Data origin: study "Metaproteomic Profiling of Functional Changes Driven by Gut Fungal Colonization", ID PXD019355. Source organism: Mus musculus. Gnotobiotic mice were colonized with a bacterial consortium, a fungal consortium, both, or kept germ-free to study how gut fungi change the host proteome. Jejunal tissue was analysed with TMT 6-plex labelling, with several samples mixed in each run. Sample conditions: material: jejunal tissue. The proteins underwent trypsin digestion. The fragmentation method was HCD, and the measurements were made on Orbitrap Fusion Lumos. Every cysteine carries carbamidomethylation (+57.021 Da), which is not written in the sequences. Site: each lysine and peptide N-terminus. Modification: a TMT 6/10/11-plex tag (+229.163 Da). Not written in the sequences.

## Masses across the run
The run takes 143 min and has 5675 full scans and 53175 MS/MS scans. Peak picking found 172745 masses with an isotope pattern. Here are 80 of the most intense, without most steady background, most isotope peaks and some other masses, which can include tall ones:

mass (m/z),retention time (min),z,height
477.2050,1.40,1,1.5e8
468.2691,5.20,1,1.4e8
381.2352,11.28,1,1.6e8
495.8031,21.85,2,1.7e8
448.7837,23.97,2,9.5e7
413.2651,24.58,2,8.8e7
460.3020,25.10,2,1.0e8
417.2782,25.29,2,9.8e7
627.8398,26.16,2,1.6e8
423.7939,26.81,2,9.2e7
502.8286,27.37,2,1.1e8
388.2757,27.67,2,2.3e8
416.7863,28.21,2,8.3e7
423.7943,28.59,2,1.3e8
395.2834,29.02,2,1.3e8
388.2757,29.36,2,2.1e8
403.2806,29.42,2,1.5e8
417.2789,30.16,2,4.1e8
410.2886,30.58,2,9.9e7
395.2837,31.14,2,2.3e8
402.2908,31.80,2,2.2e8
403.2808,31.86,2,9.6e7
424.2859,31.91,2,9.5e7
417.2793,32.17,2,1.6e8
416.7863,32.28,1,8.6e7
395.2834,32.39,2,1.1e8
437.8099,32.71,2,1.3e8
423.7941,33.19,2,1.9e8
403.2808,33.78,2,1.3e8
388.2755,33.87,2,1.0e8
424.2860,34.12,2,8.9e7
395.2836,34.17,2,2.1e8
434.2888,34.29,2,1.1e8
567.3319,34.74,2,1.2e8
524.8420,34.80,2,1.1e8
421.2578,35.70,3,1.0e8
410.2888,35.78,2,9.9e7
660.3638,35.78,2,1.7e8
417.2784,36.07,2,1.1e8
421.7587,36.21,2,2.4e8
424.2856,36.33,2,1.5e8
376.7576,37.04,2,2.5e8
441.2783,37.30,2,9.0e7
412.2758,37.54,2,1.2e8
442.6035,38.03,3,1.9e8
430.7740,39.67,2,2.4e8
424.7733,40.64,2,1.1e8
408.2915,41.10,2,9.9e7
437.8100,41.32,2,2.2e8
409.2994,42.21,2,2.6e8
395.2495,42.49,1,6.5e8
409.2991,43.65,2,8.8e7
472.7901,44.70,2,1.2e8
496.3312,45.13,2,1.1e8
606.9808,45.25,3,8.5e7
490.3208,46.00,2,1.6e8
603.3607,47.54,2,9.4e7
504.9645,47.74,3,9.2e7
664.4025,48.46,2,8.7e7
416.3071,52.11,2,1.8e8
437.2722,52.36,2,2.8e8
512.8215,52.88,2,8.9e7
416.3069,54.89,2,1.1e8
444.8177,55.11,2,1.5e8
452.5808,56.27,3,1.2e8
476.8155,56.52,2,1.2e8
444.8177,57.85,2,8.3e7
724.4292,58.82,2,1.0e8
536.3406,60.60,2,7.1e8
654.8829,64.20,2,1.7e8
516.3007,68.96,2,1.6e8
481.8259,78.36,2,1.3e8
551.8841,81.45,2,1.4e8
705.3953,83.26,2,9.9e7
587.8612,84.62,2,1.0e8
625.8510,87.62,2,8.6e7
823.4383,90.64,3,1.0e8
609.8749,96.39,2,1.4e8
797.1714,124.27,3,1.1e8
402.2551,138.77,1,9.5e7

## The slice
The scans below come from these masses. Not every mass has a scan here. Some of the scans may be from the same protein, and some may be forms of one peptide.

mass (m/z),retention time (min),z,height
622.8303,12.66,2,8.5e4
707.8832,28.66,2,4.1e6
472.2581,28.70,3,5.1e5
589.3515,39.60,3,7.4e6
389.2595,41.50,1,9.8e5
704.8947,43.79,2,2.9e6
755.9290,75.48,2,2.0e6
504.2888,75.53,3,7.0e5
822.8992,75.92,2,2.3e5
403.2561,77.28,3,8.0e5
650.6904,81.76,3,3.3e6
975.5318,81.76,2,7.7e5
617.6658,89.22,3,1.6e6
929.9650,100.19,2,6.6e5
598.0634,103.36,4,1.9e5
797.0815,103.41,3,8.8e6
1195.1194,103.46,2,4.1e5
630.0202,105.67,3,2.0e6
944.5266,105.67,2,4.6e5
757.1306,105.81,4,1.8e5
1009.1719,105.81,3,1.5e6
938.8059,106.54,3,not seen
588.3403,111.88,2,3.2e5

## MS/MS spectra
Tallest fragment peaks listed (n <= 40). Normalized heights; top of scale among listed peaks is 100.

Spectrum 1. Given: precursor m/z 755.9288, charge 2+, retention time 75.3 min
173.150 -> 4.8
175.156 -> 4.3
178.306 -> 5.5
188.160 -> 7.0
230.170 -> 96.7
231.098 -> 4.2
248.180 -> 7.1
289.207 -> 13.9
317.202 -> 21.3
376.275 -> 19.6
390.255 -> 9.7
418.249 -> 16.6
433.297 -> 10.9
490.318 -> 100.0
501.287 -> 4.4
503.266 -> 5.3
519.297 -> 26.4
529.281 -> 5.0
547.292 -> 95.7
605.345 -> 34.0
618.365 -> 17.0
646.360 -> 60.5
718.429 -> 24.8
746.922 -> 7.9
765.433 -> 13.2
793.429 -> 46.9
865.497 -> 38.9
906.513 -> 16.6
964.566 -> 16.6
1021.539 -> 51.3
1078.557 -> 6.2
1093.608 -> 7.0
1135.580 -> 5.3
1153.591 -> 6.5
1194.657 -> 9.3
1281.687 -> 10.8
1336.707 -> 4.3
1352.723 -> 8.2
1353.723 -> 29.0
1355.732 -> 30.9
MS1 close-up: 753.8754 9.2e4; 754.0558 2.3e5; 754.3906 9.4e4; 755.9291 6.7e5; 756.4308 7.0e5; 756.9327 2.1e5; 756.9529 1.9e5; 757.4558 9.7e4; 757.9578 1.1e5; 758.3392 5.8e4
Assigned peaks:
376.275 → y1
433.297 → y2
490.318 → y3
605.345 → y4
718.429 → y5
865.497 → y6
964.566 → y7
1093.608 → y8
1194.657 → y9
317.202 → b1
418.249 → b2
547.292 → b3
646.360 → b4
793.429 → b5
906.513 → b6
1021.539 → b7
1078.557 → b8
1135.580 → b9
529.281 → b3-H2O
289.207 → a1
390.255 → a2
519.297 → a3
618.365 → a4
765.433 → a5
746.922 → prec-H2O++
231.098 → internal TE
230.170 → whole tag
Best hit: STEVFLDGGK (confidence 99%)
Protein: Microsomal triglyceride transfer protein large subunit (Mttp, O08601)

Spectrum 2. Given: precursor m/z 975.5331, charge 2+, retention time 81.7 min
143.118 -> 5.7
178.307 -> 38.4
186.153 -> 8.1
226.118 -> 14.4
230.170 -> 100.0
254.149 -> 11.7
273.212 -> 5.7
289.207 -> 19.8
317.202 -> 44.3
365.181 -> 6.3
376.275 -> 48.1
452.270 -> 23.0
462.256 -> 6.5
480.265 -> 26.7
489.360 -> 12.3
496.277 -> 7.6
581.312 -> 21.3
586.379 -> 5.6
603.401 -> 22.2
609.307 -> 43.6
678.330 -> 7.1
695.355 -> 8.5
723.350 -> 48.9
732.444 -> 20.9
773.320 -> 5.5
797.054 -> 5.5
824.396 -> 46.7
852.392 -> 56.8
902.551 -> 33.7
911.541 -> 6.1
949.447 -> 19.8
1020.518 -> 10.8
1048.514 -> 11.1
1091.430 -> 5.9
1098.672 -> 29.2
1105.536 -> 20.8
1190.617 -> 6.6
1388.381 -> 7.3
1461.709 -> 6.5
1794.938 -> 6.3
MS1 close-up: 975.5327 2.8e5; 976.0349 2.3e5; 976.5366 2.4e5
Assigned peaks:
376.275 → y1
489.360 → y2
603.401 → y3
732.444 → y4
902.551 → y6
1098.672 → y8
317.202 → b1
480.265 → b2
609.307 → b3
723.350 → b4
852.392 → b5
949.447 → b6
1048.514 → b7
1105.536 → b8
1461.709 → b11
586.379 → y3-NH3
462.256 → b2-H2O
289.207 → a1
452.270 → a2
581.312 → a3
695.355 → a4
824.396 → a5
1020.518 → a7
254.149 → internal PVG
496.277 → internal PVGIE
230.170 → whole tag
Best hit: SYENEPVGIENLK (confidence 99%)
Protein: Microsomal triglyceride transfer protein large subunit (Mttp, O08601)

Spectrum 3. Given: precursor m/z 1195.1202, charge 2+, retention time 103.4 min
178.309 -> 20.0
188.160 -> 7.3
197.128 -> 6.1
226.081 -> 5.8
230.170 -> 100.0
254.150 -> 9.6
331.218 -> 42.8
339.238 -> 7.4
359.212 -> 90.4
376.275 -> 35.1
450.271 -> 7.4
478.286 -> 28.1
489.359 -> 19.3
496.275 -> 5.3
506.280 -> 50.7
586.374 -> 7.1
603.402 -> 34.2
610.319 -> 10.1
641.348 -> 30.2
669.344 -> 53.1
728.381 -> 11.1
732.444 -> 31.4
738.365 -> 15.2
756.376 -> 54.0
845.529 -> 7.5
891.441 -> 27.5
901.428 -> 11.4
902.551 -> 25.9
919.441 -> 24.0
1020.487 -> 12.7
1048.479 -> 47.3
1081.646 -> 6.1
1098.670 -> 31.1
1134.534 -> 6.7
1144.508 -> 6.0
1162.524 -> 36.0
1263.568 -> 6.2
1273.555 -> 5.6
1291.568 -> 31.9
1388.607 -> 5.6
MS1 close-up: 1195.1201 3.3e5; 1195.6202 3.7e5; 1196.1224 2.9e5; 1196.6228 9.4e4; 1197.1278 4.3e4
Against scan 2, the neutral mass is about 439.17 Da heavier. Shared peaks include scan 2's y1, y2, y3, y4, y6 and y8. Moved by the same mass: that scan's b1 to 756.376 (b4 here), b2 to 919.441 (b5 here), b3 to 1048.479 (b6 here), b4 to 1162.524 (b7 here), b5 to 1291.568 (b8 here).
Assigned peaks:
376.275 → y1
489.359 → y2
603.402 → y3
732.444 → y4
845.529 → y5
902.551 → y6
1098.670 → y8
359.212 → b1
506.280 → b2
669.344 → b3
756.376 → b4
919.441 → b5
1048.479 → b6
1162.524 → b7
1291.568 → b8
1388.607 → b9
586.374 → y3-NH3
1081.646 → y8-NH3
738.365 → b4-H2O
901.428 → b5-H2O
1144.508 → b7-H2O
1273.555 → b8-H2O
331.218 → a1
478.286 → a2
641.348 → a3
728.381 → a4
891.441 → a5
1020.487 → a6
1134.534 → a7
1263.568 → a8
197.128 → internal PV
254.150 → internal PVG
496.275 → internal PVGIE
610.319 → internal PVGIEN
230.170 → whole tag
Best hit: EFYSYENEPVGIENLK (confidence 99%)
Protein: Microsomal triglyceride transfer protein large subunit (Mttp, O08601)

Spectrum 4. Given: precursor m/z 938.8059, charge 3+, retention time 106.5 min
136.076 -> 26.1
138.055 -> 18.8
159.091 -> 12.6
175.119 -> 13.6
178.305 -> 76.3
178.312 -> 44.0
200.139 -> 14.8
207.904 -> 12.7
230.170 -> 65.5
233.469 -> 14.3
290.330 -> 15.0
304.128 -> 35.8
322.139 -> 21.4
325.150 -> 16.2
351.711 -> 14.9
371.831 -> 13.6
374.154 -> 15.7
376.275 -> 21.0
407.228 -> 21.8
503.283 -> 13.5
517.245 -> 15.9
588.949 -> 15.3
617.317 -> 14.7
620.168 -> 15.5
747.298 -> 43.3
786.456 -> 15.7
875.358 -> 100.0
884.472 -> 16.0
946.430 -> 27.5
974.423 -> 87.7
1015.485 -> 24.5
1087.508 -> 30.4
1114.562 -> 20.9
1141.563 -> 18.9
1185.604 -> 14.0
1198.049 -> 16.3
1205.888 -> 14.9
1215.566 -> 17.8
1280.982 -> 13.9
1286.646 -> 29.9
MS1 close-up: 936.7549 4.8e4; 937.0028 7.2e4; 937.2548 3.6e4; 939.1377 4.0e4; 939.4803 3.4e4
Assigned peaks:
175.119 → y1
1015.485 → y9
1114.562 → y10
1185.604 → y11
1286.646 → y12
517.245 → b3
747.298 → b5
875.358 → b6
974.423 → b7
1087.508 → b8
1215.566 → b9
946.430 → a7
230.170 → whole tag
Best hit: DGDDDQVIQVTITAVNVENAGQQR (confidence 90%)
Protein: Microsomal triglyceride transfer protein large subunit (Mttp, O08601)

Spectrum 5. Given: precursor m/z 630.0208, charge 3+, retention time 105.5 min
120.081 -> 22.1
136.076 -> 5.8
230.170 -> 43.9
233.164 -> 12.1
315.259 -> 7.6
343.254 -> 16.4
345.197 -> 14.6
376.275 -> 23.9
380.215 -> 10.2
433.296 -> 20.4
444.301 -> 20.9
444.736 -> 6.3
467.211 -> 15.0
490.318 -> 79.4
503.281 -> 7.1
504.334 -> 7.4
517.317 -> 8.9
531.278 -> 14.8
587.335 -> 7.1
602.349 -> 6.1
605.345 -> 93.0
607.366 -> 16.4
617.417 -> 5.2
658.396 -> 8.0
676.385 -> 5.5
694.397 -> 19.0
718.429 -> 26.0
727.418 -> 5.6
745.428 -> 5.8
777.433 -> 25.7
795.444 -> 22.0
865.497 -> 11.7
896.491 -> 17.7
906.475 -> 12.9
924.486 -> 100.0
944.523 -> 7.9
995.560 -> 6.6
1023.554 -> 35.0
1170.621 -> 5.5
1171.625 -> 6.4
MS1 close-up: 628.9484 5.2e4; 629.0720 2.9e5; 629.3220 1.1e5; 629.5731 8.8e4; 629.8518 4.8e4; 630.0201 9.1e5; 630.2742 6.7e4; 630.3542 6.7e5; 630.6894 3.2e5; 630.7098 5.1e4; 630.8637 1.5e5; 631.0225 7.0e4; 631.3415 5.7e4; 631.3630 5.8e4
Relative to scan 1, this peptide measures about 377.20 Da heavier. Recurring here: that scan's y1, y2, y3, y4, y5 and y6. Shifted by that mass: that scan's b1 to 694.397 (b4 here), b2 to 795.444 (b5 here), b3 to 924.486 (b6 here), b4 to 1023.554 (b7 here), b5 to 1170.621 (b8 here).
Assigned peaks:
376.275 → y1
433.296 → y2
490.318 → y3
605.345 → y4
718.429 → y5
865.497 → y6
343.254 → b1
444.301 → b2
607.366 → b3
694.397 → b4
795.444 → b5
924.486 → b6
1023.554 → b7
1170.621 → b8
587.335 → y4-H2O
676.385 → b4-H2O
777.433 → b5-H2O
906.475 → b6-H2O
315.259 → a1
896.491 → a6
995.560 → a7
120.081 → immonium F
136.076 → immonium Y
230.170 → whole tag
1171.625 → b8 iso1
Best hit: LTYSTEVFLDGGK (confidence 99%)
Protein: Microsomal triglyceride transfer protein large subunit (Mttp, O08601)
Probably co-isolated: IDSLSAQLSQLQK (3+, m/z 630.37): y2 504.334, y3 617.417, b4 658.396, b5 745.428, b7 944.523

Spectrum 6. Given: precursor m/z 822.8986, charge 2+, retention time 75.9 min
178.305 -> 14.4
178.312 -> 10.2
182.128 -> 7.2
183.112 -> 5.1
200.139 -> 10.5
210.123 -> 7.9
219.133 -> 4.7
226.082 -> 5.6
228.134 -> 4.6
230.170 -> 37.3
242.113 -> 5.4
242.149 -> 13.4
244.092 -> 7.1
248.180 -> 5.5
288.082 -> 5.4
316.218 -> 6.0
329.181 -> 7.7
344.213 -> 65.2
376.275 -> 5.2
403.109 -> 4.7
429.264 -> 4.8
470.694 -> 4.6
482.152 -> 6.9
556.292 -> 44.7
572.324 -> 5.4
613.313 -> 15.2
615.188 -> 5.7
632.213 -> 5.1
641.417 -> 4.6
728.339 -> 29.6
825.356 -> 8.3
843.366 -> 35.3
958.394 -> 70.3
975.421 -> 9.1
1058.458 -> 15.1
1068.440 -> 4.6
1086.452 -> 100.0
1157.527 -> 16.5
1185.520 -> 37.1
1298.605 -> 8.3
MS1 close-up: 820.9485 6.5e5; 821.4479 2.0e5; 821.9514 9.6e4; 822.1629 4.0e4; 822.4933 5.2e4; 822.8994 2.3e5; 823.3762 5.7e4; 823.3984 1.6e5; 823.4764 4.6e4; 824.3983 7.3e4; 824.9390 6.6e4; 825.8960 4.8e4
Assigned peaks:
219.133 → y2
344.213 → b1
556.292 → b3
613.313 → b4
728.339 → b5
843.366 → b6
958.394 → b7
1086.452 → b8
1185.520 → b9
1298.605 → b10
329.181 → y3-H2O
825.356 → b6-H2O
1068.440 → b8-H2O
316.218 → a1
1058.458 → a8
1157.527 → a9
200.139 → internal QV-CO
228.134 → internal QV
242.149 → internal IQ
244.092 → internal DQ
288.082 → internal DGD
403.109 → internal DGDD
615.188 → internal PDGDDD
230.170 → whole tag
Best hit: NPDGDDDQVIQVT (confidence 99%)
Protein: Microsomal triglyceride transfer protein large subunit (Mttp, O08601)

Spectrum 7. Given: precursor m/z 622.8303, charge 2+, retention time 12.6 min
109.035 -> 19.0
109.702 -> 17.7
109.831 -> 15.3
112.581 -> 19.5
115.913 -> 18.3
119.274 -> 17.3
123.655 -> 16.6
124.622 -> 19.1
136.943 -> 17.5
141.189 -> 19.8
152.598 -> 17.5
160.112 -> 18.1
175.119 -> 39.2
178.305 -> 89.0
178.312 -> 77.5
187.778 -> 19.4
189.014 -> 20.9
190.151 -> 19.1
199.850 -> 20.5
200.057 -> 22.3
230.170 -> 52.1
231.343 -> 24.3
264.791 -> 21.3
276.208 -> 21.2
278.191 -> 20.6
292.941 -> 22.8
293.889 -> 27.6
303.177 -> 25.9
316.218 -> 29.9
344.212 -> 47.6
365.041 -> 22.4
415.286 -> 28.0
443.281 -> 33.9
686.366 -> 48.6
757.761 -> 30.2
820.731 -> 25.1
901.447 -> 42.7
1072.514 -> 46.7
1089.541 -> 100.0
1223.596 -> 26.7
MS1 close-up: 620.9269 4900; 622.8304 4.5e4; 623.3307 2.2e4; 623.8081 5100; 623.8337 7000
Assigned peaks:
175.119 → y1
303.177 → y2
901.447 → y8
344.212 → b1
443.281 → b2
686.366 → b4
316.218 → a1
415.286 → a2
230.170 → whole tag
Best hit: NVENAGQQR (confidence 99%)
Protein: Microsomal triglyceride transfer protein large subunit (Mttp, O08601)

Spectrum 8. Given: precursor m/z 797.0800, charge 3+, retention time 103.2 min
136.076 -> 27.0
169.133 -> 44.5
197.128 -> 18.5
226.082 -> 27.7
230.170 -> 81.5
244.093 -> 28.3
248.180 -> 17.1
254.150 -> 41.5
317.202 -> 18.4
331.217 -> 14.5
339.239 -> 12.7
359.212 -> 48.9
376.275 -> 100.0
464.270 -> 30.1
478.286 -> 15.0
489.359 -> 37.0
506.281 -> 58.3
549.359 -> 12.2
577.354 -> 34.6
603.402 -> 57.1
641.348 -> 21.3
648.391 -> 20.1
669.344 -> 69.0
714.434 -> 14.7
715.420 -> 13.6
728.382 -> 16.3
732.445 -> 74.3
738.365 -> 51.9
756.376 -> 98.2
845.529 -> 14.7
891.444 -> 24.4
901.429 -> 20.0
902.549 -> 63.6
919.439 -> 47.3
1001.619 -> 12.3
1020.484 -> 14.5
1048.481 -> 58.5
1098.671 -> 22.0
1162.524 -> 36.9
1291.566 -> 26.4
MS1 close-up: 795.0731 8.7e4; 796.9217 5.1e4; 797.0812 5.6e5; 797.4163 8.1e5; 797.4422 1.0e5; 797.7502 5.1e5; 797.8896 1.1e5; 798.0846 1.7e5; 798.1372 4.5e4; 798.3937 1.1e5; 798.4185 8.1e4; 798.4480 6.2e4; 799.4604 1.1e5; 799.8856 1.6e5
Same neutral mass as scan 3, at another charge and at about the same time. The peaks in common include scan 3's b8, y1, y2, y3, y4, y5, y6 and y8.
Assigned peaks:
376.275 → y1
489.359 → y2
603.402 → y3
732.445 → y4
845.529 → y5
902.549 → y6
1001.619 → y7
1098.671 → y8
359.212 → b1
506.281 → b2
669.344 → b3
756.376 → b4
919.439 → b5
1048.481 → b6
1162.524 → b7
1291.566 → b8
714.434 → y4-H2O
715.420 → y4-NH3
738.365 → b4-H2O
901.429 → b5-H2O
331.217 → a1
478.286 → a2
641.348 → a3
728.382 → a4
891.444 → a5
1020.484 → a6
169.133 → internal PV-CO
197.128 → internal PV
226.082 → internal EN-H2O
244.093 → internal EN
254.150 → internal PVG
136.076 → immonium Y
230.170 → whole tag
Best hit: EFYSYENEPVGIENLK (confidence 99%)
Protein: Microsomal triglyceride transfer protein large subunit (Mttp, O08601)

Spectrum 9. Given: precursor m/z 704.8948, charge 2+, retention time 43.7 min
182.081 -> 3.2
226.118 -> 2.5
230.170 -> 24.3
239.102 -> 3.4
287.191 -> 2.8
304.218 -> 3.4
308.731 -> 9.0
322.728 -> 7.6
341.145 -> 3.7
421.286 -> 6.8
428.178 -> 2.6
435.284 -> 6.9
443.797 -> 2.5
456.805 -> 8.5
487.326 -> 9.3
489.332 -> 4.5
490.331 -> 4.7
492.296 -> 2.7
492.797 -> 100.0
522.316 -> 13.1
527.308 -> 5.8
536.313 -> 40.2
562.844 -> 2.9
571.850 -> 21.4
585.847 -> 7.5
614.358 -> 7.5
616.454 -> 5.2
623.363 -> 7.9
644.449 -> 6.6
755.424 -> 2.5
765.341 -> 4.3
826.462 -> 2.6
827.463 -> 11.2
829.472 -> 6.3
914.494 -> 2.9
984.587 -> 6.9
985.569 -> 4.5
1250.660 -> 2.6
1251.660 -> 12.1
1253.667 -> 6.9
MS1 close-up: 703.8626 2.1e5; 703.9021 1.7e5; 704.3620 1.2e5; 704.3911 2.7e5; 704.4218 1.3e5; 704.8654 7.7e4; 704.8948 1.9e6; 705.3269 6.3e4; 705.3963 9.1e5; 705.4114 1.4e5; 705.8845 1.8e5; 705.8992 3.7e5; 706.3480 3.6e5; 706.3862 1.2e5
Assigned peaks:
182.081 → y1
239.102 → y2
765.341 → y7
287.191 → b1
644.449 → b2
435.284 → b4++
984.587 → b5
492.797 → b5++
536.313 → b6++
585.847 → b7++
614.358 → b8++
527.308 → b6-H2O++
616.454 → a2
226.118 → internal PQ
341.145 → internal PQD
428.178 → internal PQDS
230.170 → whole tag
Best hit: GKPQDSVGY (confidence 99%)
Protein: Microsomal triglyceride transfer protein large subunit (Mttp, O08601)

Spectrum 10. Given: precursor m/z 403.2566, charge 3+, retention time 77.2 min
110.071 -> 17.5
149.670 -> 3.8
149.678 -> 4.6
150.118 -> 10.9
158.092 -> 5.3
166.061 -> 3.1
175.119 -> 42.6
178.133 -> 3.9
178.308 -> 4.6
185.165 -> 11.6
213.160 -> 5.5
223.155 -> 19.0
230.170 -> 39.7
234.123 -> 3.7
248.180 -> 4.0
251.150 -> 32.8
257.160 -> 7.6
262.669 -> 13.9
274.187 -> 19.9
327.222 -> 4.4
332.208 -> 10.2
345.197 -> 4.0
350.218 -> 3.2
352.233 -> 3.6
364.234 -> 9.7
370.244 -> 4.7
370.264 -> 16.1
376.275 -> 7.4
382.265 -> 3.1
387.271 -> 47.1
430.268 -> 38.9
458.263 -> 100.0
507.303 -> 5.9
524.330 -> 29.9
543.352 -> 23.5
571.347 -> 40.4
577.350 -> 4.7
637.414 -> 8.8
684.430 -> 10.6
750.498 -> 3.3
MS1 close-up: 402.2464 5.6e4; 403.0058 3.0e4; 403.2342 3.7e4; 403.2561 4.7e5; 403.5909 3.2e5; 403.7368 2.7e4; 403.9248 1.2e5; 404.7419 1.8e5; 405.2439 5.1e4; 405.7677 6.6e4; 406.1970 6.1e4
Assigned peaks:
175.119 → y1
274.187 → y2
387.271 → y3
524.330 → y4
262.669 → y4++
637.414 → y5
750.498 → y6
327.222 → b1
458.263 → b2
571.347 → b3
684.430 → b4
158.092 → y1-NH3
257.160 → y2-NH3
370.244 → y3-NH3
507.303 → y4-NH3
430.268 → a2
543.352 → a3
185.165 → internal LV-CO
213.160 → internal LV
223.155 → internal LH-CO
251.150 → internal LH
350.218 → internal HLV
364.234 → internal LLH
110.071 → immonium H
230.170 → whole tag
Best hit: PMLLHLVR (confidence 99%)
Protein: Microsomal triglyceride transfer protein large subunit (Mttp, O08601)

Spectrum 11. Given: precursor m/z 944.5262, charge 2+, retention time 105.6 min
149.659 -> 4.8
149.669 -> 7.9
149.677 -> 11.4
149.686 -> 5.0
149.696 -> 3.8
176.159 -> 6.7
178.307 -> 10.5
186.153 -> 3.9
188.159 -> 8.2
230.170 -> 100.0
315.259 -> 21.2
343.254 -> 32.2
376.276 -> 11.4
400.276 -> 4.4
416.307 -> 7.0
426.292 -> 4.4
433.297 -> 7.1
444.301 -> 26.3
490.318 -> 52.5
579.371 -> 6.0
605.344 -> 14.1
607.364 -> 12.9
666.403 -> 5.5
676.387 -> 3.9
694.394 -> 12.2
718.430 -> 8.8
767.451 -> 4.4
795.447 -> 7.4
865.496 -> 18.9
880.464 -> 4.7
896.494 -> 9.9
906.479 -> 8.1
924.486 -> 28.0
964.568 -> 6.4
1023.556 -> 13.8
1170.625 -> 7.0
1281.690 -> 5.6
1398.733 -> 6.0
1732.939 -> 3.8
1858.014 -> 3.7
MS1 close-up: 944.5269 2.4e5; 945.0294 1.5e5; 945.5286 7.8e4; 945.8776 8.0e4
Same neutral mass as scan 5, in a different charge state and at about the same time. Shared peaks include scan 5's b7, b8, y1, y2, y3, y4, y5 and y6.
Assigned peaks:
376.276 → y1
433.297 → y2
490.318 → y3
605.344 → y4
718.430 → y5
865.496 → y6
964.568 → y7
1281.690 → y10
343.254 → b1
444.301 → b2
607.364 → b3
694.394 → b4
795.447 → b5
924.486 → b6
1023.556 → b7
1170.625 → b8
1398.733 → b10
426.292 → b2-H2O
676.387 → b4-H2O
906.479 → b6-H2O
315.259 → a1
416.307 → a2
579.371 → a3
666.403 → a4
767.451 → a5
896.494 → a6
230.170 → whole tag
Best hit: LTYSTEVFLDGGK (confidence 99%)
Protein: Microsomal triglyceride transfer protein large subunit (Mttp, O08601)

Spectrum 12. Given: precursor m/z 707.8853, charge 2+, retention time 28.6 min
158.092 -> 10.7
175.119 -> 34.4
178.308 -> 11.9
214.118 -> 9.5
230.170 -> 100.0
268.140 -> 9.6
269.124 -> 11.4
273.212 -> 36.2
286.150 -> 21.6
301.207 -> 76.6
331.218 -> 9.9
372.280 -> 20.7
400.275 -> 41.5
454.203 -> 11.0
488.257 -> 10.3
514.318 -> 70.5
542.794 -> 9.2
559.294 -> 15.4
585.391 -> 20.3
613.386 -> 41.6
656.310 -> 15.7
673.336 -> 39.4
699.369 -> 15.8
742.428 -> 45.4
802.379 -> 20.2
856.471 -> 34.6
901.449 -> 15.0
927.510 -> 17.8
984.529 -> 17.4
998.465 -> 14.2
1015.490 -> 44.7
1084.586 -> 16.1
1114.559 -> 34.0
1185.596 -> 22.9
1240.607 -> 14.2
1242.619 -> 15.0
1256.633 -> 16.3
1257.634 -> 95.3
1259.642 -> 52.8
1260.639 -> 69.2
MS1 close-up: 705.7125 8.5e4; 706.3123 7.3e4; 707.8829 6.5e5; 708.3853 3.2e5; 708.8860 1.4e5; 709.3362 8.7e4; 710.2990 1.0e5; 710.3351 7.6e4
Relative to scan 7, the neutral mass is about 170.11 Da heavier. The peaks in common include that scan's y1 and y8. Moved by the same mass: that scan's b1 to 514.318 (b3 here), b2 to 613.386 (b4 here), b4 to 856.471 (b6 here).
Assigned peaks:
175.119 → y1
488.257 → y4
559.294 → y5
673.336 → y6
802.379 → y7
901.449 → y8
1015.490 → y9
1114.559 → y10
301.207 → b1
400.275 → b2
514.318 → b3
613.386 → b4
742.428 → b5
856.471 → b6
927.510 → b7
984.529 → b8
158.092 → y1-NH3
286.150 → y2-NH3
656.310 → y6-NH3
998.465 → y9-NH3
273.212 → a1
372.280 → a2
585.391 → a4
699.369 → prec-NH3++
214.118 → internal VN
230.170 → whole tag
Best hit: AVNVENAGQQR (confidence 99%)
Protein: Microsomal triglyceride transfer protein large subunit (Mttp, O08601)

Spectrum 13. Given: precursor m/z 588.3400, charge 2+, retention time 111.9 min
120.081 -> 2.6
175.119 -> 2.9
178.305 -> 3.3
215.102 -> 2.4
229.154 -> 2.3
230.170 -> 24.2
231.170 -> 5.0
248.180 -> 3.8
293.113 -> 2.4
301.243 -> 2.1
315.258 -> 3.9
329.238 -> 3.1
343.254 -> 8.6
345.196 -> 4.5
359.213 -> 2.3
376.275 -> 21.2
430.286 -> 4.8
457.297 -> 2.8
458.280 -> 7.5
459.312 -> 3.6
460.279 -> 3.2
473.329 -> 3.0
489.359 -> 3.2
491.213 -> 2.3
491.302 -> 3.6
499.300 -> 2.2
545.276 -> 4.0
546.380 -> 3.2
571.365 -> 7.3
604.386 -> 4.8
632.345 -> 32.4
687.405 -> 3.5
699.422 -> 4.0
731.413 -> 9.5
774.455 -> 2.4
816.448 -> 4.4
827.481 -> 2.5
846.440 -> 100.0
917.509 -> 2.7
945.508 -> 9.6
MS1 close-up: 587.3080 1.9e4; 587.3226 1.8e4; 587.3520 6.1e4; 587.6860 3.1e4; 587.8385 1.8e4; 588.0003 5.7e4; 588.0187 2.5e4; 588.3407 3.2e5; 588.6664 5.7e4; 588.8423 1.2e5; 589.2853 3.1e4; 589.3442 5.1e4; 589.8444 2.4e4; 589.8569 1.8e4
Assigned peaks:
231.170 → y2
343.254 → b1
430.286 → b2
632.345 → b4
731.413 → b5
846.440 → b6
945.508 → b7
315.258 → a1
917.509 → a7
215.102 → internal DV
230.170 → whole tag
Best hit: ISSDVDVVL (confidence 99%)
Protein: Microsomal triglyceride transfer protein large subunit (Mttp, O08601)

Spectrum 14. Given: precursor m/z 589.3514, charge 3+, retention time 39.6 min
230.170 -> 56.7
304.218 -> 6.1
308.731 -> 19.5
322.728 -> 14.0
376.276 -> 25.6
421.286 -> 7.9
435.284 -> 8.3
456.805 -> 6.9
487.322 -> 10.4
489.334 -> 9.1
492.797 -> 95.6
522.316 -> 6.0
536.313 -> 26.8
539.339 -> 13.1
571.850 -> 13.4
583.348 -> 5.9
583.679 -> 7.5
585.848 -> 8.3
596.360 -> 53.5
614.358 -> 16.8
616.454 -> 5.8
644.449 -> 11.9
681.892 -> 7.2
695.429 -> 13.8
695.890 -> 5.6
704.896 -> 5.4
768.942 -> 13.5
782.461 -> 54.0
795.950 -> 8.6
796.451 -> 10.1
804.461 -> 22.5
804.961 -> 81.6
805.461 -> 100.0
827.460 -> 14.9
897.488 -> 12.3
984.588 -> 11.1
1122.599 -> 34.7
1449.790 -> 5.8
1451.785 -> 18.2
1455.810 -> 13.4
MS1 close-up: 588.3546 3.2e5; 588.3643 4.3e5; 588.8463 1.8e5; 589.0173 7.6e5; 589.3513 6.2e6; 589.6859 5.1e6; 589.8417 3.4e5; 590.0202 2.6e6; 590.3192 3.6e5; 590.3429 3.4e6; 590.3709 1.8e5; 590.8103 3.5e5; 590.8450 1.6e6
Against scan 9, this peptide measures about 357.26 Da heavier. Recurring here: that scan's b2, b4++, b5, b5++, b6++, b7++ and b8++. Moved by the same mass: scan 9's y1 to 539.339 (y2 here), y2 to 596.360 (y3 here), y7 to 1122.599 (y8 here).
Assigned peaks:
376.276 → y1
539.339 → y2
596.360 → y3
695.429 → y4
782.461 → y5
897.488 → y6
1122.599 → y8
644.449 → b2
322.728 → b2++
435.284 → b4++
984.588 → b5
492.797 → b5++
536.313 → b6++
585.848 → b7++
614.358 → b8++
695.890 → b9++
522.316 → y2-NH3
616.454 → a2
583.348 → prec-H2O+++
583.679 → prec-NH3+++
230.170 → whole tag
Best hit: GKPQDSVGYK (confidence 99%)
Protein: Microsomal triglyceride transfer protein large subunit (Mttp, O08601)

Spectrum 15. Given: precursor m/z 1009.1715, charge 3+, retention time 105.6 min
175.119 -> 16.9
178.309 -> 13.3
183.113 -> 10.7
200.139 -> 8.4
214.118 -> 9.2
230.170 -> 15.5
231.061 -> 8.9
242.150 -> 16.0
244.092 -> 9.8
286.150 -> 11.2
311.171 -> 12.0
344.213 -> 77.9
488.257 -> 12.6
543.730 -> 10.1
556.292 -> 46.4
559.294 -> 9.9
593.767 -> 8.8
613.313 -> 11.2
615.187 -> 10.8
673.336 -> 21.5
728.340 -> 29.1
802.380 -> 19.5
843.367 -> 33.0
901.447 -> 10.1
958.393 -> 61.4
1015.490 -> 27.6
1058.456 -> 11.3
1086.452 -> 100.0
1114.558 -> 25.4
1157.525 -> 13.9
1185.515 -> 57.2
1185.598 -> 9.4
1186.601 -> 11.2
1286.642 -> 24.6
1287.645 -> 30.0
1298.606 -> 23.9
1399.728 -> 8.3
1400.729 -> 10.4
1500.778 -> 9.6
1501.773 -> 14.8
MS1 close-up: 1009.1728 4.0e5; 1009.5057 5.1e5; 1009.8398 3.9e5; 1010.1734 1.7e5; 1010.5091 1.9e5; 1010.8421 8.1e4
Relative to scan 4, the neutral mass is about 211.10 Da heavier. Shared peaks include that scan's y1, y9, y10, y11 and y12. Moved by the same mass: scan 4's b3 to 728.340 (b5 here), b5 to 958.393 (b7 here), b6 to 1086.452 (b8 here), b7 to 1185.515 (b9 here), b8 to 1298.606 (b10 here).
Assigned peaks:
175.119 → y1
488.257 → y4
559.294 → y5
673.336 → y6
802.380 → y7
901.447 → y8
1015.490 → y9
1114.558 → y10
1185.598 → y11
1286.642 → y12
1399.728 → y13
1500.778 → y14
344.213 → b1
556.292 → b3
613.313 → b4
728.340 → b5
843.367 → b6
958.393 → b7
1086.452 → b8
1185.515 → b9
1298.606 → b10
286.150 → y2-NH3
1058.456 → a8
1157.525 → a9
214.118 → internal VN
231.061 → internal DD
242.150 → internal IQ
244.092 → internal DQ
615.187 → internal PDGDDD
230.170 → whole tag
1186.601 → y11 iso1
1287.645 → y12 iso1
1400.729 → y13 iso1
1501.773 → y14 iso1
Best hit: NPDGDDDQVIQVTITAVNVENAGQQR (confidence 99%)
Protein: Microsomal triglyceride transfer protein large subunit (Mttp, O08601)

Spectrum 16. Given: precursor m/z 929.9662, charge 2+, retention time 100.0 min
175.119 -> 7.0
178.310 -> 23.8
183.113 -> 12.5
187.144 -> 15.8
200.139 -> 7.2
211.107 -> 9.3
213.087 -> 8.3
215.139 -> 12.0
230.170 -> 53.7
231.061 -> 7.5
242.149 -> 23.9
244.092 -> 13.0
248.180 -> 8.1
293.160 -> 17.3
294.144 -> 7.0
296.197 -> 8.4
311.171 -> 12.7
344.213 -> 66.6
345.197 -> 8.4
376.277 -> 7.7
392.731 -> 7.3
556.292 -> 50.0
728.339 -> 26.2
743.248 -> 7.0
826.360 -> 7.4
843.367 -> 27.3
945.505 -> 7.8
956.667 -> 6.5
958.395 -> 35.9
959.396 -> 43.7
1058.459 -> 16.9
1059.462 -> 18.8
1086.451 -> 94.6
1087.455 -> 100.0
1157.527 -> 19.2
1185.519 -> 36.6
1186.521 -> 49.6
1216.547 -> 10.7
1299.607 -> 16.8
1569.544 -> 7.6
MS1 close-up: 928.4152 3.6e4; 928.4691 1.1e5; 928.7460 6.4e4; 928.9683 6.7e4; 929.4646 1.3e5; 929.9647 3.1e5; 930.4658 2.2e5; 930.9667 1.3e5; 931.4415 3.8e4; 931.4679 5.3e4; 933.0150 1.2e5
Relative to scan 6, the neutral mass is about 214.14 Da heavier. The peaks in common include scan 6's b1, b3, b5, b6, b7, b8 and b9.
Assigned peaks:
344.213 → b1
556.292 → b3
728.339 → b5
843.367 → b6
958.395 → b7
1086.451 → b8
1185.519 → b9
215.139 → y2-H2O
1058.459 → a8
1157.527 → a9
230.170 → whole tag
1059.462 → a8 iso1
1087.455 → b8 iso1
1186.521 → b9 iso1
Best hit: NPDGDDDQVIQVTIT (confidence 99%)
Protein: Microsomal triglyceride transfer protein large subunit (Mttp, O08601)

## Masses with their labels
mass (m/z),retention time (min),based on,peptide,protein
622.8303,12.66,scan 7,NVENAGQQR,Mttp
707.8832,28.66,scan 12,AVNVENAGQQR,Mttp
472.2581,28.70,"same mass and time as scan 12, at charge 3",AVNVENAGQQR,Mttp
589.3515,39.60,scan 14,GKPQDSVGYK,Mttp
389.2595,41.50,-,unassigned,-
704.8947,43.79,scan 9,GKPQDSVGY,Mttp
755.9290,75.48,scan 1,STEVFLDGGK,Mttp
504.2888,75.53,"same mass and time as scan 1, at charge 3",STEVFLDGGK,Mttp
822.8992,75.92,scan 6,NPDGDDDQVIQVT,Mttp
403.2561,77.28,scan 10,PMLLHLVR,Mttp
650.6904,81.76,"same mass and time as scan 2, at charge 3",SYENEPVGIENLK,Mttp
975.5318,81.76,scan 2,SYENEPVGIENLK,Mttp
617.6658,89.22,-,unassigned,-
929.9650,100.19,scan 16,NPDGDDDQVIQVTIT,Mttp
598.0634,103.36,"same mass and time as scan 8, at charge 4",EFYSYENEPVGIENLK,Mttp
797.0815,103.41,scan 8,EFYSYENEPVGIENLK,Mttp
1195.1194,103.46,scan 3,EFYSYENEPVGIENLK,Mttp
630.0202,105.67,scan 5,LTYSTEVFLDGGK,Mttp
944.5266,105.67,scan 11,LTYSTEVFLDGGK,Mttp
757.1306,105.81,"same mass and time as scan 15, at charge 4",NPDGDDDQVIQVTITAVNVENAGQQR,Mttp
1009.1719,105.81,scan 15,NPDGDDDQVIQVTITAVNVENAGQQR,Mttp
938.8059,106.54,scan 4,DGDDDQVIQVTITAVNVENAGQQR,Mttp
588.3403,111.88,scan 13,ISSDVDVVL,Mttp

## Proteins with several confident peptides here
- Scans 1, 2, 3, 4, 5, 6, 7, 8, 9, 10, 11, 12, 13, 14, 15 and 16: 14 peptides of Microsomal triglyceride transfer protein large subunit (Mttp, O08601). These scans cover residues 36-67, 71-96, 122-129 and 134-149 of its 894 residues.